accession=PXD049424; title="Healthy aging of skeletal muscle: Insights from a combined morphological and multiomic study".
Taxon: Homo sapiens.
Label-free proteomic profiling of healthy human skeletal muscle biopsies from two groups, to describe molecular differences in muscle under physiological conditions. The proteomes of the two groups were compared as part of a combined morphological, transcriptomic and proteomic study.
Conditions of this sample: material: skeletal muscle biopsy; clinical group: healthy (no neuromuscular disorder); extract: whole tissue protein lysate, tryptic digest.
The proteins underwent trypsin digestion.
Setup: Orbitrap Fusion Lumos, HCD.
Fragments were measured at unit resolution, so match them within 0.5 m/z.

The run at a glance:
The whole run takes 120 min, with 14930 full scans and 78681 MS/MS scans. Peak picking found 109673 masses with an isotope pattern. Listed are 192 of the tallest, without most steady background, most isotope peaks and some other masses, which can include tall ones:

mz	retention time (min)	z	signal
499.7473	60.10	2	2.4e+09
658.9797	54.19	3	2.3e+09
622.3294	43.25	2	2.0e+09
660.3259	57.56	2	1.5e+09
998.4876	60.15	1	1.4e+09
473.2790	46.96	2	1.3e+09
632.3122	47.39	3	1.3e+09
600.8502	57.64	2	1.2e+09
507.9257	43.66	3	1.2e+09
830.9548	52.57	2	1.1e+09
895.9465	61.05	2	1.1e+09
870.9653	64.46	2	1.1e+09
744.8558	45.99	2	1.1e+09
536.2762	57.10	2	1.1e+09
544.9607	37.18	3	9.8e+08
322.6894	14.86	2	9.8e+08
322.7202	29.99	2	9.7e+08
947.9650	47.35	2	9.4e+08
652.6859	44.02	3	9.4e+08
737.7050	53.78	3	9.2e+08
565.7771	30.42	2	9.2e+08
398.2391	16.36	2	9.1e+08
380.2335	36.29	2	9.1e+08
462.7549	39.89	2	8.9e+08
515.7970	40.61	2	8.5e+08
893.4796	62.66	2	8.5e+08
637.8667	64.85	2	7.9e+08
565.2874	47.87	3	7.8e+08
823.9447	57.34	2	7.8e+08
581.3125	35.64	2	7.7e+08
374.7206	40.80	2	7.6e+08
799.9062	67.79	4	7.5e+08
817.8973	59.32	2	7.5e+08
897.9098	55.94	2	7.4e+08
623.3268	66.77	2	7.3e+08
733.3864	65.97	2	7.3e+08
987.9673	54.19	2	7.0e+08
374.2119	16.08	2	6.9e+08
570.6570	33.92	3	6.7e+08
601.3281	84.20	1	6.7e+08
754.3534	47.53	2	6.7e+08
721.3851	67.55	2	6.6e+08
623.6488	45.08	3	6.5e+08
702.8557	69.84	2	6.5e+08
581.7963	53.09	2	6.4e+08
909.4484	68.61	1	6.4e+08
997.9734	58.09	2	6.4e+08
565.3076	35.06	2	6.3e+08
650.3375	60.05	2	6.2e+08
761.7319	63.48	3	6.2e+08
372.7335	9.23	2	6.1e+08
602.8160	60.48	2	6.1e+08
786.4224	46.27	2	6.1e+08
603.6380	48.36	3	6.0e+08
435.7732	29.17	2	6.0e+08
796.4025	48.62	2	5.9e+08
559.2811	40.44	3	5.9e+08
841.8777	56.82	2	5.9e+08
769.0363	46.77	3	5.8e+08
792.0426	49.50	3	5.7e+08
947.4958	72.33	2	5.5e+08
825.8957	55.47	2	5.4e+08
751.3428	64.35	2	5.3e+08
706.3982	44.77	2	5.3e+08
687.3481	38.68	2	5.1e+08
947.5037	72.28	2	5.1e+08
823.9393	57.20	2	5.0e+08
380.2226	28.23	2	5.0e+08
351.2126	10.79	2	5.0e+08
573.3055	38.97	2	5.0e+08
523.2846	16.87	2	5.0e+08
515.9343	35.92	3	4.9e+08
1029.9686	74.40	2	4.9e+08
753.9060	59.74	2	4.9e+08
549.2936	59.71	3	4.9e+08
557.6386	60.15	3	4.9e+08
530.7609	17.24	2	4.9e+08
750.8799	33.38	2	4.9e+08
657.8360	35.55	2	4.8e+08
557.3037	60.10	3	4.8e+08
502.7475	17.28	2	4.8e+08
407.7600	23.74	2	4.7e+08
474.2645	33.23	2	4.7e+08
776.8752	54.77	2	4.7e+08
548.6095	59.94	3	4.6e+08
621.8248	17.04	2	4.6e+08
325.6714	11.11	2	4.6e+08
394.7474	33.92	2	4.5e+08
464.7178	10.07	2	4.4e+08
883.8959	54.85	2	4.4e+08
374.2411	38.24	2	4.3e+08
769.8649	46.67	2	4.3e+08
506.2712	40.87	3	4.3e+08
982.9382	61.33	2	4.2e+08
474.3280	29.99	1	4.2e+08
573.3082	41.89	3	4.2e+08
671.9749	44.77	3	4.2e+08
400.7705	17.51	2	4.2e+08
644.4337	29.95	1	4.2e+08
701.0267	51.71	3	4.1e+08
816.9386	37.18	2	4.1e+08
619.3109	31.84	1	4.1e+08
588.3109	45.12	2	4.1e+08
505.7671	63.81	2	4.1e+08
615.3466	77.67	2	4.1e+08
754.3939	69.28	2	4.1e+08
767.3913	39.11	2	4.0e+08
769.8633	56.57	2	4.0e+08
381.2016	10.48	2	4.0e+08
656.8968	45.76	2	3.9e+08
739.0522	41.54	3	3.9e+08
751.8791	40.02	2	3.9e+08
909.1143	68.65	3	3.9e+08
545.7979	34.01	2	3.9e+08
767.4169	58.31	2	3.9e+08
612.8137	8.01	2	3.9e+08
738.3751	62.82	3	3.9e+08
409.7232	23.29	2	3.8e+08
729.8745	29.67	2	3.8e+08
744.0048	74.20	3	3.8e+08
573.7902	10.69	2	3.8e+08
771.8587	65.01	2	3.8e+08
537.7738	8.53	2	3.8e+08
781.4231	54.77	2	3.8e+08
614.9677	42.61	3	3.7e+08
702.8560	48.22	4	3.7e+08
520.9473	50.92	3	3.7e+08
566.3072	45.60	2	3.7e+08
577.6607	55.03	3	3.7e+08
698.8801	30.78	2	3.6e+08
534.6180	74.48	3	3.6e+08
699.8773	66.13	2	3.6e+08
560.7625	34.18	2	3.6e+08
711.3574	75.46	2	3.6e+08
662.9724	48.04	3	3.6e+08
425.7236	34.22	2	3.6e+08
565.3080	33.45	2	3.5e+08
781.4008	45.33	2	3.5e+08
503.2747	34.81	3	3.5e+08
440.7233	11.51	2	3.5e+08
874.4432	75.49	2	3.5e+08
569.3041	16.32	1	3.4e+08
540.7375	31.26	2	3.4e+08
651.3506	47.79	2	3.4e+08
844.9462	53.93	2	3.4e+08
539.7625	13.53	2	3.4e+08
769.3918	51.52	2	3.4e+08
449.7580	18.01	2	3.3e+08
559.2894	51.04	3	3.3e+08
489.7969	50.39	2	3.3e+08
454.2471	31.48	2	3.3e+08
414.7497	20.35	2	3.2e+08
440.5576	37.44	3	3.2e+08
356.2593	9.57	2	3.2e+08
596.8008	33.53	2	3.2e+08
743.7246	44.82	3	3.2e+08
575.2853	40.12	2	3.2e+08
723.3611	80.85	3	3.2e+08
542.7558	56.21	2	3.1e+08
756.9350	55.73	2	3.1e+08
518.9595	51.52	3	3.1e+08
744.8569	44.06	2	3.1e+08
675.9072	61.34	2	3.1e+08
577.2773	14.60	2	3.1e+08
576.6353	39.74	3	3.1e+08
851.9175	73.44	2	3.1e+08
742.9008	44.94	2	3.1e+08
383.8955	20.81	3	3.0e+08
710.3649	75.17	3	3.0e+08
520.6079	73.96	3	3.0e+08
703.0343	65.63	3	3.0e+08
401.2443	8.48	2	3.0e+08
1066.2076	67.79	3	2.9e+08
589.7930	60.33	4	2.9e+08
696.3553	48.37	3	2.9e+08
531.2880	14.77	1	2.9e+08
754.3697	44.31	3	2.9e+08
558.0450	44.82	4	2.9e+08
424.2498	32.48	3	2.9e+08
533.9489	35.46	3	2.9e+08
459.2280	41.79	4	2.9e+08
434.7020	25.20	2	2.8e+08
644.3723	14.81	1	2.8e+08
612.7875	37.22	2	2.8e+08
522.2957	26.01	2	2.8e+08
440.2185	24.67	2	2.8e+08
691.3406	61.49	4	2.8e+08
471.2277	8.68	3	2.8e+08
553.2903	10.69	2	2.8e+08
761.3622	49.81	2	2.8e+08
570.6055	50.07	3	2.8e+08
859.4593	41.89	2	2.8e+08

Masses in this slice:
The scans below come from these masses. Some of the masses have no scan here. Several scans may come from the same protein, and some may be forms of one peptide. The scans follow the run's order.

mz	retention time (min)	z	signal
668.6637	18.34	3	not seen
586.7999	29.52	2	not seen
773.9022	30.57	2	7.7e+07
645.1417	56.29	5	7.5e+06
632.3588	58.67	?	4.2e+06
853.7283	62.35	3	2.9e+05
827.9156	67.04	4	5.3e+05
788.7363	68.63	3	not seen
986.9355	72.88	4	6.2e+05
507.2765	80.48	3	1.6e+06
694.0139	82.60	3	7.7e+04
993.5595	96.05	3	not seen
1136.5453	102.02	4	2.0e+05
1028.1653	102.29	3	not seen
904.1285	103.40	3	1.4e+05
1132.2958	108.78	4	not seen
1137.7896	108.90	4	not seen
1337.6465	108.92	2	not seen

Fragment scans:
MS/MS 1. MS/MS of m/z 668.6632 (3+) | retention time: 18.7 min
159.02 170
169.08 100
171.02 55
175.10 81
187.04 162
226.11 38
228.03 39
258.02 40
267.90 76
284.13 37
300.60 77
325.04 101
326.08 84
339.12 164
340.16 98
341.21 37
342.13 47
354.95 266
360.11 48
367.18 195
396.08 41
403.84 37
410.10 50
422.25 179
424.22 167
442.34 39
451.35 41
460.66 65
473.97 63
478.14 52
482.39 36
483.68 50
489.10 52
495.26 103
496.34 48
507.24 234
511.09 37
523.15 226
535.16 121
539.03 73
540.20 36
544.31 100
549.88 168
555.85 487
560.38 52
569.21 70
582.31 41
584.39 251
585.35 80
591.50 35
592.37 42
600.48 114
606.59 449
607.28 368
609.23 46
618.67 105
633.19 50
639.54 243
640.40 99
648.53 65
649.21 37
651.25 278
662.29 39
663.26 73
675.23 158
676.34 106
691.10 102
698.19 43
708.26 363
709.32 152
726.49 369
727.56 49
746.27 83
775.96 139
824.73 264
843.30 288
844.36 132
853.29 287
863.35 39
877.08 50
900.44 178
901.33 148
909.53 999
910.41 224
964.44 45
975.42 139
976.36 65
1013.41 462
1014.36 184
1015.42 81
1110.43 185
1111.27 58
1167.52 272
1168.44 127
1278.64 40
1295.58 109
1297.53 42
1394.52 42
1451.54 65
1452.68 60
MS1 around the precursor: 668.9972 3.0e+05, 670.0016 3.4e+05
Fragment matches: no ion series assigned
Sequences that fit: no peptide assigned

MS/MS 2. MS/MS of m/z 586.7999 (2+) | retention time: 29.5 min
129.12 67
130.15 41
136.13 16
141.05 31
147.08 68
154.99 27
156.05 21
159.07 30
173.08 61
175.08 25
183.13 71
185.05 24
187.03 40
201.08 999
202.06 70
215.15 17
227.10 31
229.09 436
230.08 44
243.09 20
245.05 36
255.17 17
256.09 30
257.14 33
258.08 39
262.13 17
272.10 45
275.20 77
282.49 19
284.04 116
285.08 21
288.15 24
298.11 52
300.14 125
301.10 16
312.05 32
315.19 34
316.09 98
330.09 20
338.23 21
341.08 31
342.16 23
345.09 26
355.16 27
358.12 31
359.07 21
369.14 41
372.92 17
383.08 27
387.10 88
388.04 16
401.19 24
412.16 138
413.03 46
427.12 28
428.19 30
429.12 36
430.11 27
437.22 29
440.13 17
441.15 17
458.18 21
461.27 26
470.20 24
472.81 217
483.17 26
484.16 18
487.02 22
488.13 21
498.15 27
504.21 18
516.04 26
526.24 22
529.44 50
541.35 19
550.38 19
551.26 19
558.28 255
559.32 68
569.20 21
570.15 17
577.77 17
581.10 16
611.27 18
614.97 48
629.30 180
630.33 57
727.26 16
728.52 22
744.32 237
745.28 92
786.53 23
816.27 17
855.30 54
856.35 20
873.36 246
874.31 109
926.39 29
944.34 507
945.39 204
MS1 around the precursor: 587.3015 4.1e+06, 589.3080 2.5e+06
Fragment matches:
ion	m/z
y1	147.08
y2	275.20
y3	461.27
y4	558.28
y5	629.30
y6	744.32
y7	873.36
y8	944.34
y8^2+	472.81
b2	229.09
b3	300.14
b4	429.12
y2-18	257.14
y8-18	926.39
b4-17	412.16
b5-18	526.24
a2	201.08
a3	272.10
a4	401.19
imm W	159.07
b4-17 isotope	413.03
y4 isotope	559.32
y5 isotope	630.33
y6 isotope	745.28
y7 isotope	874.31
y8 isotope	945.39
Sequences that fit:
#1 DLAEDAPWKK: 0.99

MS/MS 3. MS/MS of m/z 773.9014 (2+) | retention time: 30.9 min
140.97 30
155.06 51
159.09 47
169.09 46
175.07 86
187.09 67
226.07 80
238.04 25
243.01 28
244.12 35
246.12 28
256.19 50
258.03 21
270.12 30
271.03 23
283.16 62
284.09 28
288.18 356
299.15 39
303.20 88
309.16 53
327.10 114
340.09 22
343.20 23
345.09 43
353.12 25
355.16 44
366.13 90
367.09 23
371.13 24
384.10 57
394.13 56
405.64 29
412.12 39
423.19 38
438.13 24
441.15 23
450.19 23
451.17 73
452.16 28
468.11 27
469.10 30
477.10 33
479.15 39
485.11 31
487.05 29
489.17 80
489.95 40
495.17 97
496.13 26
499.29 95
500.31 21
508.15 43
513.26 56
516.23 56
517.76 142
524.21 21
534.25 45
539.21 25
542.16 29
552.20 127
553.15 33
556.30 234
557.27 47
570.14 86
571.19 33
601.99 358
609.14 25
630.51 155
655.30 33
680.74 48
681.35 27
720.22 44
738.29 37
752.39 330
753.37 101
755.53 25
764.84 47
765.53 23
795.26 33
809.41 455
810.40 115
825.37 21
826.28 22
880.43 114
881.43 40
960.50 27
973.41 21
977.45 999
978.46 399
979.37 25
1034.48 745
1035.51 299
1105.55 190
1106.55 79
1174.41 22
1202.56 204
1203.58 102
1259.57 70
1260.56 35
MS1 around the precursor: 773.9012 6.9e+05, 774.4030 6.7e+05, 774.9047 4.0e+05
Fragment matches:
ion	m/z
y1	175.07
y2	246.12
y3	303.20
y5	499.29
y6	556.30
y7	655.30
y8	752.39
y9	809.41
y10	880.43
y11	977.45
y11^2+	489.17
y12	1034.48
y12^2+	517.76
y13	1105.55
y14	1202.56
y14^2+	601.99
y15	1259.57
y15^2+	630.51
b2	187.09
b3	288.18
b4	345.09
b6	513.26
b7	570.14
b9	738.29
b10	795.26
y6-17	539.21
y11-17	960.50
b2-18	169.09
b3-18	270.12
b4-18	327.10
b6-18	495.17
b7-18	552.20
b9-18	720.22
b12-18	973.41
a2	159.09
a6	485.11
a7	542.16
b6-18 isotope	496.13
y5 isotope	500.31
b7-18 isotope	553.15
y6 isotope	557.27
b7 isotope	571.19
y8 isotope	753.37
y9 isotope	810.40
y10 isotope	881.43
y11 isotope	978.46
y12 isotope	1035.51
y13 isotope	1106.55
y14 isotope	1203.58
y15 isotope	1260.56
Sequences that fit:
#1 GETGPAGPAGPVGPVGAR: 0.99

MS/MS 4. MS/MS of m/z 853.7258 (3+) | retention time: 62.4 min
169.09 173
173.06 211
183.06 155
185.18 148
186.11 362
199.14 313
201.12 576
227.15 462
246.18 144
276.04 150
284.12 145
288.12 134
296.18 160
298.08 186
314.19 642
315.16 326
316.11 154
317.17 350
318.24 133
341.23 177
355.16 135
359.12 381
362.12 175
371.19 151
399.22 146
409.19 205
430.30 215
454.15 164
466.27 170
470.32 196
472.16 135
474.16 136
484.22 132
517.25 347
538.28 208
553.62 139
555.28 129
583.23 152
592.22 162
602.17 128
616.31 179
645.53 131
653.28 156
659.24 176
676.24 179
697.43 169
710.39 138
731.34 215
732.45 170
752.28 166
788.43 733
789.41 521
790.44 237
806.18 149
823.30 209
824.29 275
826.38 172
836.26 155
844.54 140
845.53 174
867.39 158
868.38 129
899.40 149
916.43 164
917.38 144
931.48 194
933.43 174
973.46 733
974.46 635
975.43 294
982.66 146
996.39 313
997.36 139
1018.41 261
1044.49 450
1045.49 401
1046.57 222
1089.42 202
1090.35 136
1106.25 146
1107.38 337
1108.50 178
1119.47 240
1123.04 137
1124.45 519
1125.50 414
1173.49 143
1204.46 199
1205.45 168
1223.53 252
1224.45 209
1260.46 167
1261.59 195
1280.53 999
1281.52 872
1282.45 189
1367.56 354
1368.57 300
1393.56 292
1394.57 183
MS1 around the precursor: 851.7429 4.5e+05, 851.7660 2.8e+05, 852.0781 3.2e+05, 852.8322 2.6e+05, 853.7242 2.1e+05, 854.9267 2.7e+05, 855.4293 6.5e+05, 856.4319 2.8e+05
Fragment matches:
ion	m/z
y3	317.17
y4	430.30
y5	517.25
y6	616.31
y7	731.34
y8	788.43
y9	916.43
y10	973.46
y11	1044.49
y12	1173.49
b2	186.11
b6	676.24
b7	823.30
y9-17	899.40
b3-17	298.08
b6-17	659.24
b12-18	1367.56
b12-18 isotope	1368.57
Sequences that fit:
#1 ANEPTYFTVDC(+57.02)SEAGQGDVSIGIK at M+1: 0.75
#2 ANEPTYFTVDC(+57.02)SEAGQ(+0.98)GDVSIGIK: 0.10
The 1 Da shift has two readings: isotope or deamidation.

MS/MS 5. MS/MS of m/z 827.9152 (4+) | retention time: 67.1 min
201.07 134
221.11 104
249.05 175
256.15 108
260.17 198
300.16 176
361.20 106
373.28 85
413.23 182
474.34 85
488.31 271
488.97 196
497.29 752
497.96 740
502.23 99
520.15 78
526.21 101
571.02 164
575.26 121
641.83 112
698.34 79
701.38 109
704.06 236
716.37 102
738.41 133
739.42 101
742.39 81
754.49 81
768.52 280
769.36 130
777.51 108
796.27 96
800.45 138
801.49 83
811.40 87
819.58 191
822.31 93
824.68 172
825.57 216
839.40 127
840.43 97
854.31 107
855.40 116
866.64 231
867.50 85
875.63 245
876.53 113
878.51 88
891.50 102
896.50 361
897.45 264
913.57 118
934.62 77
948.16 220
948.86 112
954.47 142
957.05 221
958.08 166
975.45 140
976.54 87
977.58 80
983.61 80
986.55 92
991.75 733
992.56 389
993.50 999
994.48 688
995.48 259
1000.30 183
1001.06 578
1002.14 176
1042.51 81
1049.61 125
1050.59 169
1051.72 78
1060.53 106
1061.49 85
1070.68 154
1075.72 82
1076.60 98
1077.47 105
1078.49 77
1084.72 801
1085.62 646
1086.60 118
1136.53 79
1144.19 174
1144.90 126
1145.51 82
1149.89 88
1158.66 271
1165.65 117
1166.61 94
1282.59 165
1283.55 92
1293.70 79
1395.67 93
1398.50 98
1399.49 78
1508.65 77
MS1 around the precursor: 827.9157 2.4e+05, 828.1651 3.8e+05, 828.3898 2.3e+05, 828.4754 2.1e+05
Fragment matches:
ion	m/z
y2	260.17
y3	361.20
y4	474.34
y5	575.26
y6	738.41
y7	839.40
y8	896.50
y9	993.50
y9^2+	497.29
y10^2+	571.02
y13	1395.67
y13^2+	698.34
b2	201.07
b3	300.16
b4	413.23
b5	526.21
b7	777.51
b15^2+	825.57
b18^2+	1001.06
b19^2+	1049.61
b20^2+	1084.72
b21^2+	1158.66
b27^3+	983.61
b10-18	1060.53
a14	1508.65
y8 isotope	897.45
y9 isotope	994.48
b10-18 isotope	1061.49
Sequences that fit:
#1 AEVLIHNN(+0.98)ADGTYHITYSPAFPGTYTITIK: 0.35
#2 AEVLIHN(+0.98)NADGTYHITYSPAFPGTYTITIK: 0.15
#3 AEVLIHNNADGTYHITYSPAFPGTYTITIK at M+1: 0.10

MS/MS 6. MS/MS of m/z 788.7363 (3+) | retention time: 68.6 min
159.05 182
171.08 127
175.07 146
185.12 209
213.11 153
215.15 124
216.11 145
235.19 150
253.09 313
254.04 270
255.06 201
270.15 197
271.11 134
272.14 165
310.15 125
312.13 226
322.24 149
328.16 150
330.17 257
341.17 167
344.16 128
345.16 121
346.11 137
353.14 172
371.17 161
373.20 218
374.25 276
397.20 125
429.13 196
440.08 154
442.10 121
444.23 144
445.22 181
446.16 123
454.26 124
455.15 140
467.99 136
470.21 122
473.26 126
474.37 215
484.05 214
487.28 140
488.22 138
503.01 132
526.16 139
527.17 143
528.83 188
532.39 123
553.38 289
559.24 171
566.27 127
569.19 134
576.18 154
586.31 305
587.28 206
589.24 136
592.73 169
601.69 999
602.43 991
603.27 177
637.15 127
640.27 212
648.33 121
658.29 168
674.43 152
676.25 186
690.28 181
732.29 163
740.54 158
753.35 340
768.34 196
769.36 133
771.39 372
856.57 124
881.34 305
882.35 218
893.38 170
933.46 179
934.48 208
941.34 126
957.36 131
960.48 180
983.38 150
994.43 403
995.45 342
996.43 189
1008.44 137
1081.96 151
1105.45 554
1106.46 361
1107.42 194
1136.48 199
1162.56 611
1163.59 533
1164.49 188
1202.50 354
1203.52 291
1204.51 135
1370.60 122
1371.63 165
Fragment matches:
ion	m/z
y3	374.25
y5	586.31
y7	893.38
y8	1008.44
y9	1105.45
y9^2+	553.38
y10	1202.50
y10^2+	601.69
y11^2+	637.15
y12	1370.60
y19^2+	1081.96
b7	768.34
b8	881.34
b9	994.43
b11	1162.56
b4-18	429.13
b8 isotope	882.35
y9 isotope	1106.46
b11 isotope	1163.59
y10 isotope	1203.52
Sequences that fit:
#1 DSPFIAHILPAPPDC(+57.02)FPDKVK: 0.99

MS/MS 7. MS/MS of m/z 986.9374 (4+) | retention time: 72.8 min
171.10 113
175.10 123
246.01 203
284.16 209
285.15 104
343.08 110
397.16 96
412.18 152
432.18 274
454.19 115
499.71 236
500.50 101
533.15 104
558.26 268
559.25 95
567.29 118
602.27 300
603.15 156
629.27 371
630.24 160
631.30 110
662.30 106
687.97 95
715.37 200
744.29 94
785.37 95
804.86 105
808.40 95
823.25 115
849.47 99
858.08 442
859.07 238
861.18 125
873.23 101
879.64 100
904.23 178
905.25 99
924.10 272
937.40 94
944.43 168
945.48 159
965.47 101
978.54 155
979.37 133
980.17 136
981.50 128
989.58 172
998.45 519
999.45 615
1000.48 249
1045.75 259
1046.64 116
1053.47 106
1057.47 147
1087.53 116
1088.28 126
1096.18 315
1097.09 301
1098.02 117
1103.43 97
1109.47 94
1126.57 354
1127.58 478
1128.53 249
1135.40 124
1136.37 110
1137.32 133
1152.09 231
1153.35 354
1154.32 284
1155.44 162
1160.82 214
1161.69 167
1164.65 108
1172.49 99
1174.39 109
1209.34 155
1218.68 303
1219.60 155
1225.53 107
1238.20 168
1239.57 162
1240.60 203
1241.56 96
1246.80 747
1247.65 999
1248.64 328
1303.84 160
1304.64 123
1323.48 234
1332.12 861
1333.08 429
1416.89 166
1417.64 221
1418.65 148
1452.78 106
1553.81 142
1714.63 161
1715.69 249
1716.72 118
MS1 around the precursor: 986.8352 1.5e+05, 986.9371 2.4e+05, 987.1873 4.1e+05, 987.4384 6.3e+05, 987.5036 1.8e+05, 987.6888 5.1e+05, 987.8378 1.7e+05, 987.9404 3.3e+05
Compared with scan 2, the neutral mass is about 2772.14 Da heavier. Recurring here: scan 2's y4, y5, y6 and y8.
Fragment matches:
ion	m/z
y4	558.26
y5	629.27
y6	744.29
y8	944.43
y9	1057.47
y10	1172.49
y12^2+	715.37
y15^2+	858.08
y18^2+	1045.75
y19^2+	1096.18
y20^2+	1160.82
y22^2+	1246.80
y26^2+	1416.89
y31^3+	1109.47
b4	533.15
b22^2+	1164.65
b5-18	602.27
b7-17	823.25
b11-17	1153.35
b13-17 or b25^2+	1323.48
y4 isotope	559.25
b5-18 isotope	603.15
y5 isotope	630.24
b11-17 isotope	1154.32
Sequences that fit:
#1 (+42.01)-MMNNSGYSDAGLGLGDETDEMPSTEKDLAEDAPWKK: 0.90

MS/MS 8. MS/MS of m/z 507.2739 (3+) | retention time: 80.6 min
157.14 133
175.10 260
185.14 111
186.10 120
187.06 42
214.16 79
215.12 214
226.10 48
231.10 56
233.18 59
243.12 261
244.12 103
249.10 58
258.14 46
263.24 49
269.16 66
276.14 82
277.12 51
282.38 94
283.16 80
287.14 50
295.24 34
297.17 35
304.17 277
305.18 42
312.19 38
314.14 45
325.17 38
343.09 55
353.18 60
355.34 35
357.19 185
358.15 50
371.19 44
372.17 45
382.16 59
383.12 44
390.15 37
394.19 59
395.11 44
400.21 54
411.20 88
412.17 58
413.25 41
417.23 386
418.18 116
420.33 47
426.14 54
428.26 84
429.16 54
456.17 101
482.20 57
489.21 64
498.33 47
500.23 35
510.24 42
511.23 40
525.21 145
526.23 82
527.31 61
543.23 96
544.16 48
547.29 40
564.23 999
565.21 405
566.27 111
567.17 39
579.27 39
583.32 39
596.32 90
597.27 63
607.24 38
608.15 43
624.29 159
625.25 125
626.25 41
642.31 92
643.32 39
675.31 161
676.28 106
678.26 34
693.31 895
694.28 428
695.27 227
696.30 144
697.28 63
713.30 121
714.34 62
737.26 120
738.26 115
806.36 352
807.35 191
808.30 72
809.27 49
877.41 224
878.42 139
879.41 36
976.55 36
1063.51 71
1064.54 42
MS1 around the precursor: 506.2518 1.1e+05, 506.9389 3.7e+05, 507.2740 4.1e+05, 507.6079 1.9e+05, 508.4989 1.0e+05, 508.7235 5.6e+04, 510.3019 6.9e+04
Fragment matches:
ion	m/z
y1	175.10
y2	304.17
y3	417.23
y4	564.23
y5	693.31
y6	806.36
y7	877.41
y8	976.55
y9	1063.51
b2	243.12
b3	357.19
b4	456.17
b5	543.23
b6	642.31
b7	713.30
y1-18	157.14
y2-17	287.14
y3-17	400.21
y4-17	547.29
y5-18	675.31
b5-18	525.21
b6-18	624.29
a2	215.12
a4	428.26
b3 isotope	358.15
y3 isotope	418.18
y4 isotope	565.21
b6 isotope	643.32
y5 isotope	694.28
b7 isotope	714.34
y6 isotope	807.35
y7 isotope	878.42
y9 isotope	1064.54
Sequences that fit:
#1 LENVSVALEFLER at M+1: 0.85

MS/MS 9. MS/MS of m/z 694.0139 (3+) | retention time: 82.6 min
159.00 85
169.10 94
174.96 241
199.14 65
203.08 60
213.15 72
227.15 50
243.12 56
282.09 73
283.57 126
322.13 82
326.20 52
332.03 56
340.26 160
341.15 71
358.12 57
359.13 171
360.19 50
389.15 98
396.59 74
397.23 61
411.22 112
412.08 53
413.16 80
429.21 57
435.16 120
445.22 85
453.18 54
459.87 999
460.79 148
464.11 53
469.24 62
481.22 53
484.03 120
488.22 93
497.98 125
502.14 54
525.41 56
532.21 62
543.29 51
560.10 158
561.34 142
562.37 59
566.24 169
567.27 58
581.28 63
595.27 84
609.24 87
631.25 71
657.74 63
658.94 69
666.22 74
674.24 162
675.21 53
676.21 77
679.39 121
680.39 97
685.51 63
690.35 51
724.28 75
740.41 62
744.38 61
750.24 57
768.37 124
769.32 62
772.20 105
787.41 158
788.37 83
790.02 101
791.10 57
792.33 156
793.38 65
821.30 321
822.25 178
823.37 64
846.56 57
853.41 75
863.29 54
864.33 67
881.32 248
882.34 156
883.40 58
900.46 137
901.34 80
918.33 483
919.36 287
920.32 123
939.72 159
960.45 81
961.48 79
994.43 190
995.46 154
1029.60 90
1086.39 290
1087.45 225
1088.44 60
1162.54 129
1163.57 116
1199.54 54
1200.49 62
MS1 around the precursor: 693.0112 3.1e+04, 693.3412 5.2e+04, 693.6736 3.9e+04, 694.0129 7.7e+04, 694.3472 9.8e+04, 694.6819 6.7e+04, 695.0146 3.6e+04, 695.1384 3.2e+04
Compared with scan 6, this peptide measures about 284.17 Da lighter. Shared peaks include that scan's b7, b8, b9 and b11. Shifted by that mass, divided by the ion's charge: scan 6's y7 to 609.24 (y5 here), y8 to 724.28 (y6 here), y9 to 821.30 (y7 here), y9^2+ to 411.22 (y7^2+ here), y10 to 918.33 (y8 here).
Fragment matches:
ion	m/z
y3	359.13
y5	609.24
y6	724.28
y7	821.30
y7^2+	411.22
y8	918.33
y8^2+	459.87
y10	1086.39
y11	1199.54
y13^3+	484.03
y17^2+	939.72
b2	203.08
b5	560.10
b6	631.25
b7	768.37
b8	881.32
b9	994.43
b9^2+	497.98
b11	1162.54
b3-18	282.09
b7-18	750.24
a2	174.96
a5	532.21
y3 isotope	360.19
b7 isotope	769.32
y7 isotope	822.25
b8 isotope	882.34
y8 isotope	919.36
y10 isotope	1087.45
b11 isotope	1163.57
Sequences that fit:
#1 DSPFIAHILPAPPDCFPDK: 0.99

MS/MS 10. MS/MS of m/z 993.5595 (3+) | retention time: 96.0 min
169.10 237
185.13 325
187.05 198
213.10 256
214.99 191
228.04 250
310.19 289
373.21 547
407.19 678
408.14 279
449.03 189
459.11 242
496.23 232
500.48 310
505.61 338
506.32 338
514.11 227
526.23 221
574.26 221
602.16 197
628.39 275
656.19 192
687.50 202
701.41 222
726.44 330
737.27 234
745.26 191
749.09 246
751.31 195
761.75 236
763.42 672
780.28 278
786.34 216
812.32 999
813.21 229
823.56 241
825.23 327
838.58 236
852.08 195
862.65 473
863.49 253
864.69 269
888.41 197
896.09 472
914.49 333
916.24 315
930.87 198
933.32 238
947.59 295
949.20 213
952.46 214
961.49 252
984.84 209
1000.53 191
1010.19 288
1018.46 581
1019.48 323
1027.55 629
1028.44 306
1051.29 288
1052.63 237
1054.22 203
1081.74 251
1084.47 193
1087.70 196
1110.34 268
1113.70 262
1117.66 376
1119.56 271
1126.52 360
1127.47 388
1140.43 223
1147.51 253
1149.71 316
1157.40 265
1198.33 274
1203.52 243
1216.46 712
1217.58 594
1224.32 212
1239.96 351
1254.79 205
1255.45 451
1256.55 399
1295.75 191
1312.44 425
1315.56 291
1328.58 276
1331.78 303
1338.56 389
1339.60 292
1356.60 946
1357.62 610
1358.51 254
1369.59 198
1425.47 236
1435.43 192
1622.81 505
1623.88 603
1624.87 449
Fragment matches:
ion	m/z
y3	373.21
y3^2+	187.05
y9	961.49
y10	1018.46
y11	1117.66
y12	1216.46
y13	1315.56
y16	1622.81
y16^2+	812.32
y17^2+	862.65
b4	514.11
b7^2+	407.19
b8	914.49
b9	1027.55
b10	1126.52
b11	1255.45
b11^2+	628.39
b12	1356.60
y5-17	526.23
y7-18	745.26
b4-18	496.23
b15-18^2+	823.56
a12	1328.58
y7 or y15^2+	763.42
y10-18 or b19-18^2+	1000.53
y10 isotope	1019.48
b9 isotope	1028.44
y12 isotope	1217.58
b11 isotope	1256.55
b12 isotope	1357.62
y16 isotope	1623.88
Sequences that fit:
#1 REEVEAVTIVETPPLVVVGVVGYVATPR: 0.99

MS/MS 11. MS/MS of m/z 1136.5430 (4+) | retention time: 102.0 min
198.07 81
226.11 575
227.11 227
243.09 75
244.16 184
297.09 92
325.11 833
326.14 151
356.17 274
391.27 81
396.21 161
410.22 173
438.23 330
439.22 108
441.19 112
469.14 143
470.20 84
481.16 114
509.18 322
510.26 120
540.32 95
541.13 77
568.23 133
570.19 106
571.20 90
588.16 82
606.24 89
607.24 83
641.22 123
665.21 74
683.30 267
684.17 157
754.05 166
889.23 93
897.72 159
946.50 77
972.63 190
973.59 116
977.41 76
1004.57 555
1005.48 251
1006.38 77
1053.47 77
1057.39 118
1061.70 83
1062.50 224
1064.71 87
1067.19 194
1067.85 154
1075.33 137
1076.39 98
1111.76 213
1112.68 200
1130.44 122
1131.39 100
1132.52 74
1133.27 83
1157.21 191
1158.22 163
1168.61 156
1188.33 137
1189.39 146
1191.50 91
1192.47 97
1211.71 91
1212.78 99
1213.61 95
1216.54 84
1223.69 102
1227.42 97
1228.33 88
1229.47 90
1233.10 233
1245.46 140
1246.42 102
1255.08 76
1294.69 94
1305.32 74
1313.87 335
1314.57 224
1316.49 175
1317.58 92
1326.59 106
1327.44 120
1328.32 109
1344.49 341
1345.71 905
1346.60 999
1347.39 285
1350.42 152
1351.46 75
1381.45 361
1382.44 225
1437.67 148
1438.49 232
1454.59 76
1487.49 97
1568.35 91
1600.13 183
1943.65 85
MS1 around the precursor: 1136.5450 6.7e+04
Fragment matches:
ion	m/z
y2	244.16
y3	391.27
y5	606.24
y9	1130.44
y10	1229.47
y18^2+	1062.50
y20^2+	1168.61
y21^2+	1233.10
y23^2+	1346.60
y24^2+	1381.45
y25^2+	1438.49
y31^3+	1157.21
b5	588.16
b8	889.23
b9	1075.33
b10	1188.33
b11	1245.46
b12	1344.49
y2-18	226.11
y10-18	1211.71
y18-18^2+	1053.47
b5-18	570.19
b6-18	641.22
b9-18	1057.39
b11-18	1227.42
b12-18	1326.59
b9 isotope	1076.39
y9 isotope	1131.39
b11-18 isotope	1228.33
b11 isotope	1246.42
Sequences that fit:
#1 EAMQQADDWLGVPQVIAPEEIVDPN(+0.98)VDEHSVM(+15.99)TYLSQFPK: 0.35
#2 EAMQQADDWLGVPQVIAPEEIVDPNVDEHSVM(+15.99)TYLSQFPK at M+1: 0.30
#3 EAMQQADDWLGVPQVIAPEEIVDPNVDEHSVM(+15.99)TYLSQ(+0.98)FPK: 0.15

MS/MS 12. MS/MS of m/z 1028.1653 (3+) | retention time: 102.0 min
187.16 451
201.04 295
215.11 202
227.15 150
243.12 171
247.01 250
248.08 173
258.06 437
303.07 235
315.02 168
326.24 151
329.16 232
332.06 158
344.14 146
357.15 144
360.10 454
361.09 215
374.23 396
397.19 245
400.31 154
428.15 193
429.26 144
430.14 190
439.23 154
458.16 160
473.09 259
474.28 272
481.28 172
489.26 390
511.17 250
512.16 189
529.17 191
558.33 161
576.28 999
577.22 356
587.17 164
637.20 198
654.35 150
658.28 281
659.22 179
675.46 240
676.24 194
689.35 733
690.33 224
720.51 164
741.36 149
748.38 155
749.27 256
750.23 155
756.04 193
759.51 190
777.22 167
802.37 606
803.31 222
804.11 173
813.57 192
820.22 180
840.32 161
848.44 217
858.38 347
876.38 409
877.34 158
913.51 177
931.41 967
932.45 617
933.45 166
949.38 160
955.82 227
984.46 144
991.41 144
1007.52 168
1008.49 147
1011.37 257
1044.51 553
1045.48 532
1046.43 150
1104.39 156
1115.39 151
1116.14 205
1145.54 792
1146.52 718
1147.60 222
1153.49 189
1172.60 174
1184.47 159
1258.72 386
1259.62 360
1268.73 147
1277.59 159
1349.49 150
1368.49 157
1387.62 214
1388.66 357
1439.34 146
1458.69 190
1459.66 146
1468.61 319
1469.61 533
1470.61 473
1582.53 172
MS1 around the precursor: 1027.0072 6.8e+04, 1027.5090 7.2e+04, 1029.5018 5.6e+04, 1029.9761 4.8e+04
Fragment matches:
ion	m/z
y3	303.07
y4	374.23
y5	489.26
y6	576.28
y7	689.35
y8	802.37
y9	931.41
y10	1044.51
y11	1145.54
y12	1258.72
y13	1387.62
y14	1458.69
y17^2+	858.38
y22^2+	1153.49
y24^2+	1277.59
b4	357.15
b5	428.15
b6	529.17
b9	876.38
b10	991.41
b15^2+	748.38
b29^2+	1468.61
b6-18	511.17
b7-18	658.28
b13-18	1349.49
a3	258.06
a4	329.16
b17^2+ or a9	848.44
y6 isotope	577.22
y7 isotope	690.33
y8 isotope	803.31
b9 isotope	877.34
y9 isotope	932.45
y11 isotope	1146.52
y12 isotope	1259.62
y14 isotope	1459.66
Sequences that fit:
#1 VGEAATFTVDC(+57.02)SEAGEAELTIEILSDAGVK: 0.99

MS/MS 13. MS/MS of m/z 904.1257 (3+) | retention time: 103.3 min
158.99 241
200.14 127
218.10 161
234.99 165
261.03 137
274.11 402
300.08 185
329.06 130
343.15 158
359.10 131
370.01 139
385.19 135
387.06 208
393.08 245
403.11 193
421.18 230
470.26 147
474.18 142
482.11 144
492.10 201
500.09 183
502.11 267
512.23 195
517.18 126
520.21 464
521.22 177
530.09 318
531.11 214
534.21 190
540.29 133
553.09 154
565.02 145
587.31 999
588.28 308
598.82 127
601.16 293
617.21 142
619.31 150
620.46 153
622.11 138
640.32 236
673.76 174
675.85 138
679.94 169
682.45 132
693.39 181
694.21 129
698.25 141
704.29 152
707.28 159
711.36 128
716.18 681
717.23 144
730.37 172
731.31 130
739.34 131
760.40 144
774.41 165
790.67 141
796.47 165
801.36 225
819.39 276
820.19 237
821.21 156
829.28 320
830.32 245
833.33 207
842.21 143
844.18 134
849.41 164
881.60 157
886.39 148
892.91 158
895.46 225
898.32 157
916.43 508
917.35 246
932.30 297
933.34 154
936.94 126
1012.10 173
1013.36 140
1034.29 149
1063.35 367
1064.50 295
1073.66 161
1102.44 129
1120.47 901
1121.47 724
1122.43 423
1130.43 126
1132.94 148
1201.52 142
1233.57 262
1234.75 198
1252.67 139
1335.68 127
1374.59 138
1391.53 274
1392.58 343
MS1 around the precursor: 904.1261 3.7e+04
Fragment matches:
ion	m/z
y2	218.10
y5	530.09
y6	587.31
y7	716.18
y8	829.28
y9	916.43
y10	1063.35
y11	1120.47
y12	1233.57
y14	1391.53
b2	158.99
b3	274.11
b4	421.18
b5	520.21
b6	619.31
b8	819.39
b9	932.30
y3-17	329.06
y5-18	512.23
y7-18	698.25
y11-18	1102.44
b4-18	403.11
b5-18	502.11
b12-18	1201.52
b8-18 or y16-18^2+	801.36
b5 isotope	521.22
y6 isotope	588.28
y7 isotope	717.23
y9 isotope	917.35
b9 isotope	933.34
y10 isotope	1064.50
y11 isotope	1121.47
y12 isotope	1234.75
Sequences that fit:
#1 SADFVVEAIGTEVGTLGFSIEGPSQAK at M+1: 0.90

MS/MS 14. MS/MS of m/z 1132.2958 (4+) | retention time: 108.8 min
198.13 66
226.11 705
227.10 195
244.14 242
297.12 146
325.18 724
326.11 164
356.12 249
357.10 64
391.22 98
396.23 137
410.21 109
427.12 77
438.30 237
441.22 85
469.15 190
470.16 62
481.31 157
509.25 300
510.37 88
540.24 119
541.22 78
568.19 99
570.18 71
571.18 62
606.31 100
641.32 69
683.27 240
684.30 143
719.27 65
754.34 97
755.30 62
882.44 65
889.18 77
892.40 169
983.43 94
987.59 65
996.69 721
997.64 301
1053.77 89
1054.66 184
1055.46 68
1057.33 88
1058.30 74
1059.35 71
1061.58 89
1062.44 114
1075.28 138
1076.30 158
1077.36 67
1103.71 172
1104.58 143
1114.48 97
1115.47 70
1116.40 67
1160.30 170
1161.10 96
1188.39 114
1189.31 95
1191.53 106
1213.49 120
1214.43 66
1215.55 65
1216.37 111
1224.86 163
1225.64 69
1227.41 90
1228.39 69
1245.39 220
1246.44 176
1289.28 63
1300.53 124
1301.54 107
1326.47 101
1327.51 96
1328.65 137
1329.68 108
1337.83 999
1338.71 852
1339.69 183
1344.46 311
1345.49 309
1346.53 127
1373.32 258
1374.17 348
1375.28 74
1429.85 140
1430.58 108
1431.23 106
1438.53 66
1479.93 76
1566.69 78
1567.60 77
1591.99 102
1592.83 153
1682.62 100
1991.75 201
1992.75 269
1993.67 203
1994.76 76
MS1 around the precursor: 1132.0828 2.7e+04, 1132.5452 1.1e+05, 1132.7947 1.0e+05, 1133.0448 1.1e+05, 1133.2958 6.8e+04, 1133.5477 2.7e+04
Fragment matches:
ion	m/z
y2	244.14
y3	391.22
y5	606.31
y6	719.27
y7	882.44
y8	983.43
y9	1114.48
y10	1213.49
y11	1300.53
y13	1566.69
y17	1991.75
y17^2+	996.69
y19^2+	1103.71
y21^2+	1224.86
y22^2+	1289.28
y23^2+	1337.83
y24^2+	1373.32
y25^2+	1429.85
y28^2+	1591.99
y28^3+	1061.58
b8	889.18
b9	1075.28
b10	1188.39
b11	1245.39
b12	1344.46
y2-18	226.11
y23-18^2+	1328.65
b5-18	570.18
b6-18	641.32
b9-18	1057.33
b11-18	1227.41
b12-18	1326.47
y9 isotope	1115.47
b10 isotope	1189.31
y10 isotope	1214.43
b11 isotope	1246.44
y11 isotope	1301.54
b12-18 isotope	1327.51
b12 isotope	1345.49
y13 isotope	1567.60
y17 isotope	1992.75
Sequences that fit:
#1 EAMQQADDWLGVPQVIAPEEIVDPNVDEHSVMTYLSQFPK: 0.99

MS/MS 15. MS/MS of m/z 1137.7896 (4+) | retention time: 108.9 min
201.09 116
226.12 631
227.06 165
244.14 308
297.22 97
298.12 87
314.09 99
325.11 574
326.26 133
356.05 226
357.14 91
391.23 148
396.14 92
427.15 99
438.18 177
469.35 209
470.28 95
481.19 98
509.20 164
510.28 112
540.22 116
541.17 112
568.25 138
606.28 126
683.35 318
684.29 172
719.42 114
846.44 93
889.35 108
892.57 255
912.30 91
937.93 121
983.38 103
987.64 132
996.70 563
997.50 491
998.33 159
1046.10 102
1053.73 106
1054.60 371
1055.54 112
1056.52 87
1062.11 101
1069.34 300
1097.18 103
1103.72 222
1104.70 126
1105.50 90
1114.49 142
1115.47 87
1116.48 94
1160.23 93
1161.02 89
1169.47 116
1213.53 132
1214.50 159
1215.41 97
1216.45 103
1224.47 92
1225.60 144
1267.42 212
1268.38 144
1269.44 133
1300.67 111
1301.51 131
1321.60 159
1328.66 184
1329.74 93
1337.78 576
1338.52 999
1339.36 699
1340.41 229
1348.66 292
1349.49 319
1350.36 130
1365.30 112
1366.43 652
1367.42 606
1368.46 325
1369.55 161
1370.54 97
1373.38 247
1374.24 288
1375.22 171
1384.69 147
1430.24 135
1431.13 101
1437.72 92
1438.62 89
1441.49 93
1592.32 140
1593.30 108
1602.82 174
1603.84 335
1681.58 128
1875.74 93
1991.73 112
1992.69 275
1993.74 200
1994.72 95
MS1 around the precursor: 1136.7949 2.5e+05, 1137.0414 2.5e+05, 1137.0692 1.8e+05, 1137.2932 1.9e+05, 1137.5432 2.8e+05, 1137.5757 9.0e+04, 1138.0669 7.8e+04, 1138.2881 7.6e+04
Fragment matches: no ion series assigned
Sequences that fit: no reliable match

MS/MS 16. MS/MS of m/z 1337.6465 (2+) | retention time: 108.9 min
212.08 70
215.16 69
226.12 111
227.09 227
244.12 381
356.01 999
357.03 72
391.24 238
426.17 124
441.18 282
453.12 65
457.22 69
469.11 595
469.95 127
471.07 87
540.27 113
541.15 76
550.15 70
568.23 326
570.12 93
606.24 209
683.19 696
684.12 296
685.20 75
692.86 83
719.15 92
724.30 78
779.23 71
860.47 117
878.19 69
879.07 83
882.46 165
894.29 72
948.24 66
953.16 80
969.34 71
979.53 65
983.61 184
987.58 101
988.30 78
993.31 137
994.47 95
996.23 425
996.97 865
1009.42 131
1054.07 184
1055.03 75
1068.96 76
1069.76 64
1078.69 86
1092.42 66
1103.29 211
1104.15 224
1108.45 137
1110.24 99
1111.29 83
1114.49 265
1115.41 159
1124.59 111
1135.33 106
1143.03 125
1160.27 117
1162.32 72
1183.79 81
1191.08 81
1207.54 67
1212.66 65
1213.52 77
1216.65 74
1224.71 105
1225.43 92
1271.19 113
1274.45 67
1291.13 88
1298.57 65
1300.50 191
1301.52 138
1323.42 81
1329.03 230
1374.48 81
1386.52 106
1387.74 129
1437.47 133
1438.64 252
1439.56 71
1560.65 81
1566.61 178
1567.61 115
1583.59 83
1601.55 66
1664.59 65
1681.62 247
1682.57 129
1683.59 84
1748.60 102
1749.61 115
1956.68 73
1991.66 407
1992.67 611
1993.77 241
Compared with scan 14, this peptide measures about 1851.88 Da lighter. Recurring here: scan 14's y8, y9, y10, y11, y13, y17, y17^2+ and y21^2+.
Fragment matches:
ion	m/z
y2	244.12
y3	391.24
y5	606.24
y7	882.46
y8	983.61
y9	1114.49
y10	1213.52
y11	1300.50
y12	1437.47
y13	1566.61
y14	1681.62
y17	1991.66
y17^2+	996.97
y18^2+	1054.07
y20^2+	1160.27
y21^2+	1224.71
b2	227.09
b3	356.01
b4	469.11
b5	568.23
b6	683.19
b8	894.29
b9	993.31
b10	1108.45
b12	1374.48
b14	1560.65
b19^2+	1078.69
y2-18	226.12
y14-17	1664.59
b5-18	550.15
a4	441.18
a5	540.27
y6 or y12^2+	719.15
b3 isotope	357.03
b4 isotope	469.95
b6 isotope	684.12
b9 isotope	994.47
y9 isotope	1115.41
y11 isotope	1301.52
y13 isotope	1567.61
y14 isotope	1682.57
y17 isotope	1992.67
Sequences that fit:
#1 PEEIVDPNVDEHSVMTYLSQFPK: 0.99

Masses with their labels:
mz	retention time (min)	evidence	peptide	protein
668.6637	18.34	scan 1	unknown	-
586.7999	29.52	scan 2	DLAEDAPWKK	FLNC (or a close relative)
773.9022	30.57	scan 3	GETGPAGPAGPVGPVGAR	COL1A1
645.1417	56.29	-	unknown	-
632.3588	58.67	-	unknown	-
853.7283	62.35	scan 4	ANEPTYFTVDC(+57.02)SEAGQGDVSIGIK at M+1 (uncertain)	FLNC, if the peptide is right
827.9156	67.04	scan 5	AEVLIHNN(+0.98)ADGTYHITYSPAFPGTYTITIK (only a guess)	FLNC, if the peptide is right
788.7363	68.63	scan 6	DSPFIAHILPAPPDC(+57.02)FPDKVK	FLNC
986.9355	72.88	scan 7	(+42.01)-MMNNSGYSDAGLGLGDETDEMPSTEKDLAEDAPWKK	FLNC
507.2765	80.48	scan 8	LENVSVALEFLER at M+1	FLNC
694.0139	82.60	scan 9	DSPFIAHILPAPPDCFPDK	FLNC
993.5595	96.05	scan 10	REEVEAVTIVETPPLVVVGVVGYVATPR	RPL3L
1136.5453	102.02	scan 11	EAMQQADDWLGVPQVIAPEEIVDPN(+0.98)VDEHSVM(+15.99)TYLSQFPK (only a guess)	FLNC, if the peptide is right
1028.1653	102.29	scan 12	VGEAATFTVDC(+57.02)SEAGEAELTIEILSDAGVK	FLNC
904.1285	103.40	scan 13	SADFVVEAIGTEVGTLGFSIEGPSQAK at M+1	FLNC
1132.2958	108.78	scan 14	EAMQQADDWLGVPQVIAPEEIVDPNVDEHSVMTYLSQFPK	FLNC
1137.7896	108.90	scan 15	unknown	-
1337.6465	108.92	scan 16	PEEIVDPNVDEHSVMTYLSQFPK	FLNC (or a close relative)

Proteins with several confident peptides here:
- Scans 2, 6, 7, 8, 9, 12, 13, 14 and 16: 9 peptides of Filamin-C (FLNC, Q14315). These scans cover residues 1-36, 97-109, 220-259, 589-615, 651-671 and 1170-1199 of its 2725 residues. 2 of the peptides could also come from a close relative. Scans 4, 5 and 11 may belong here too.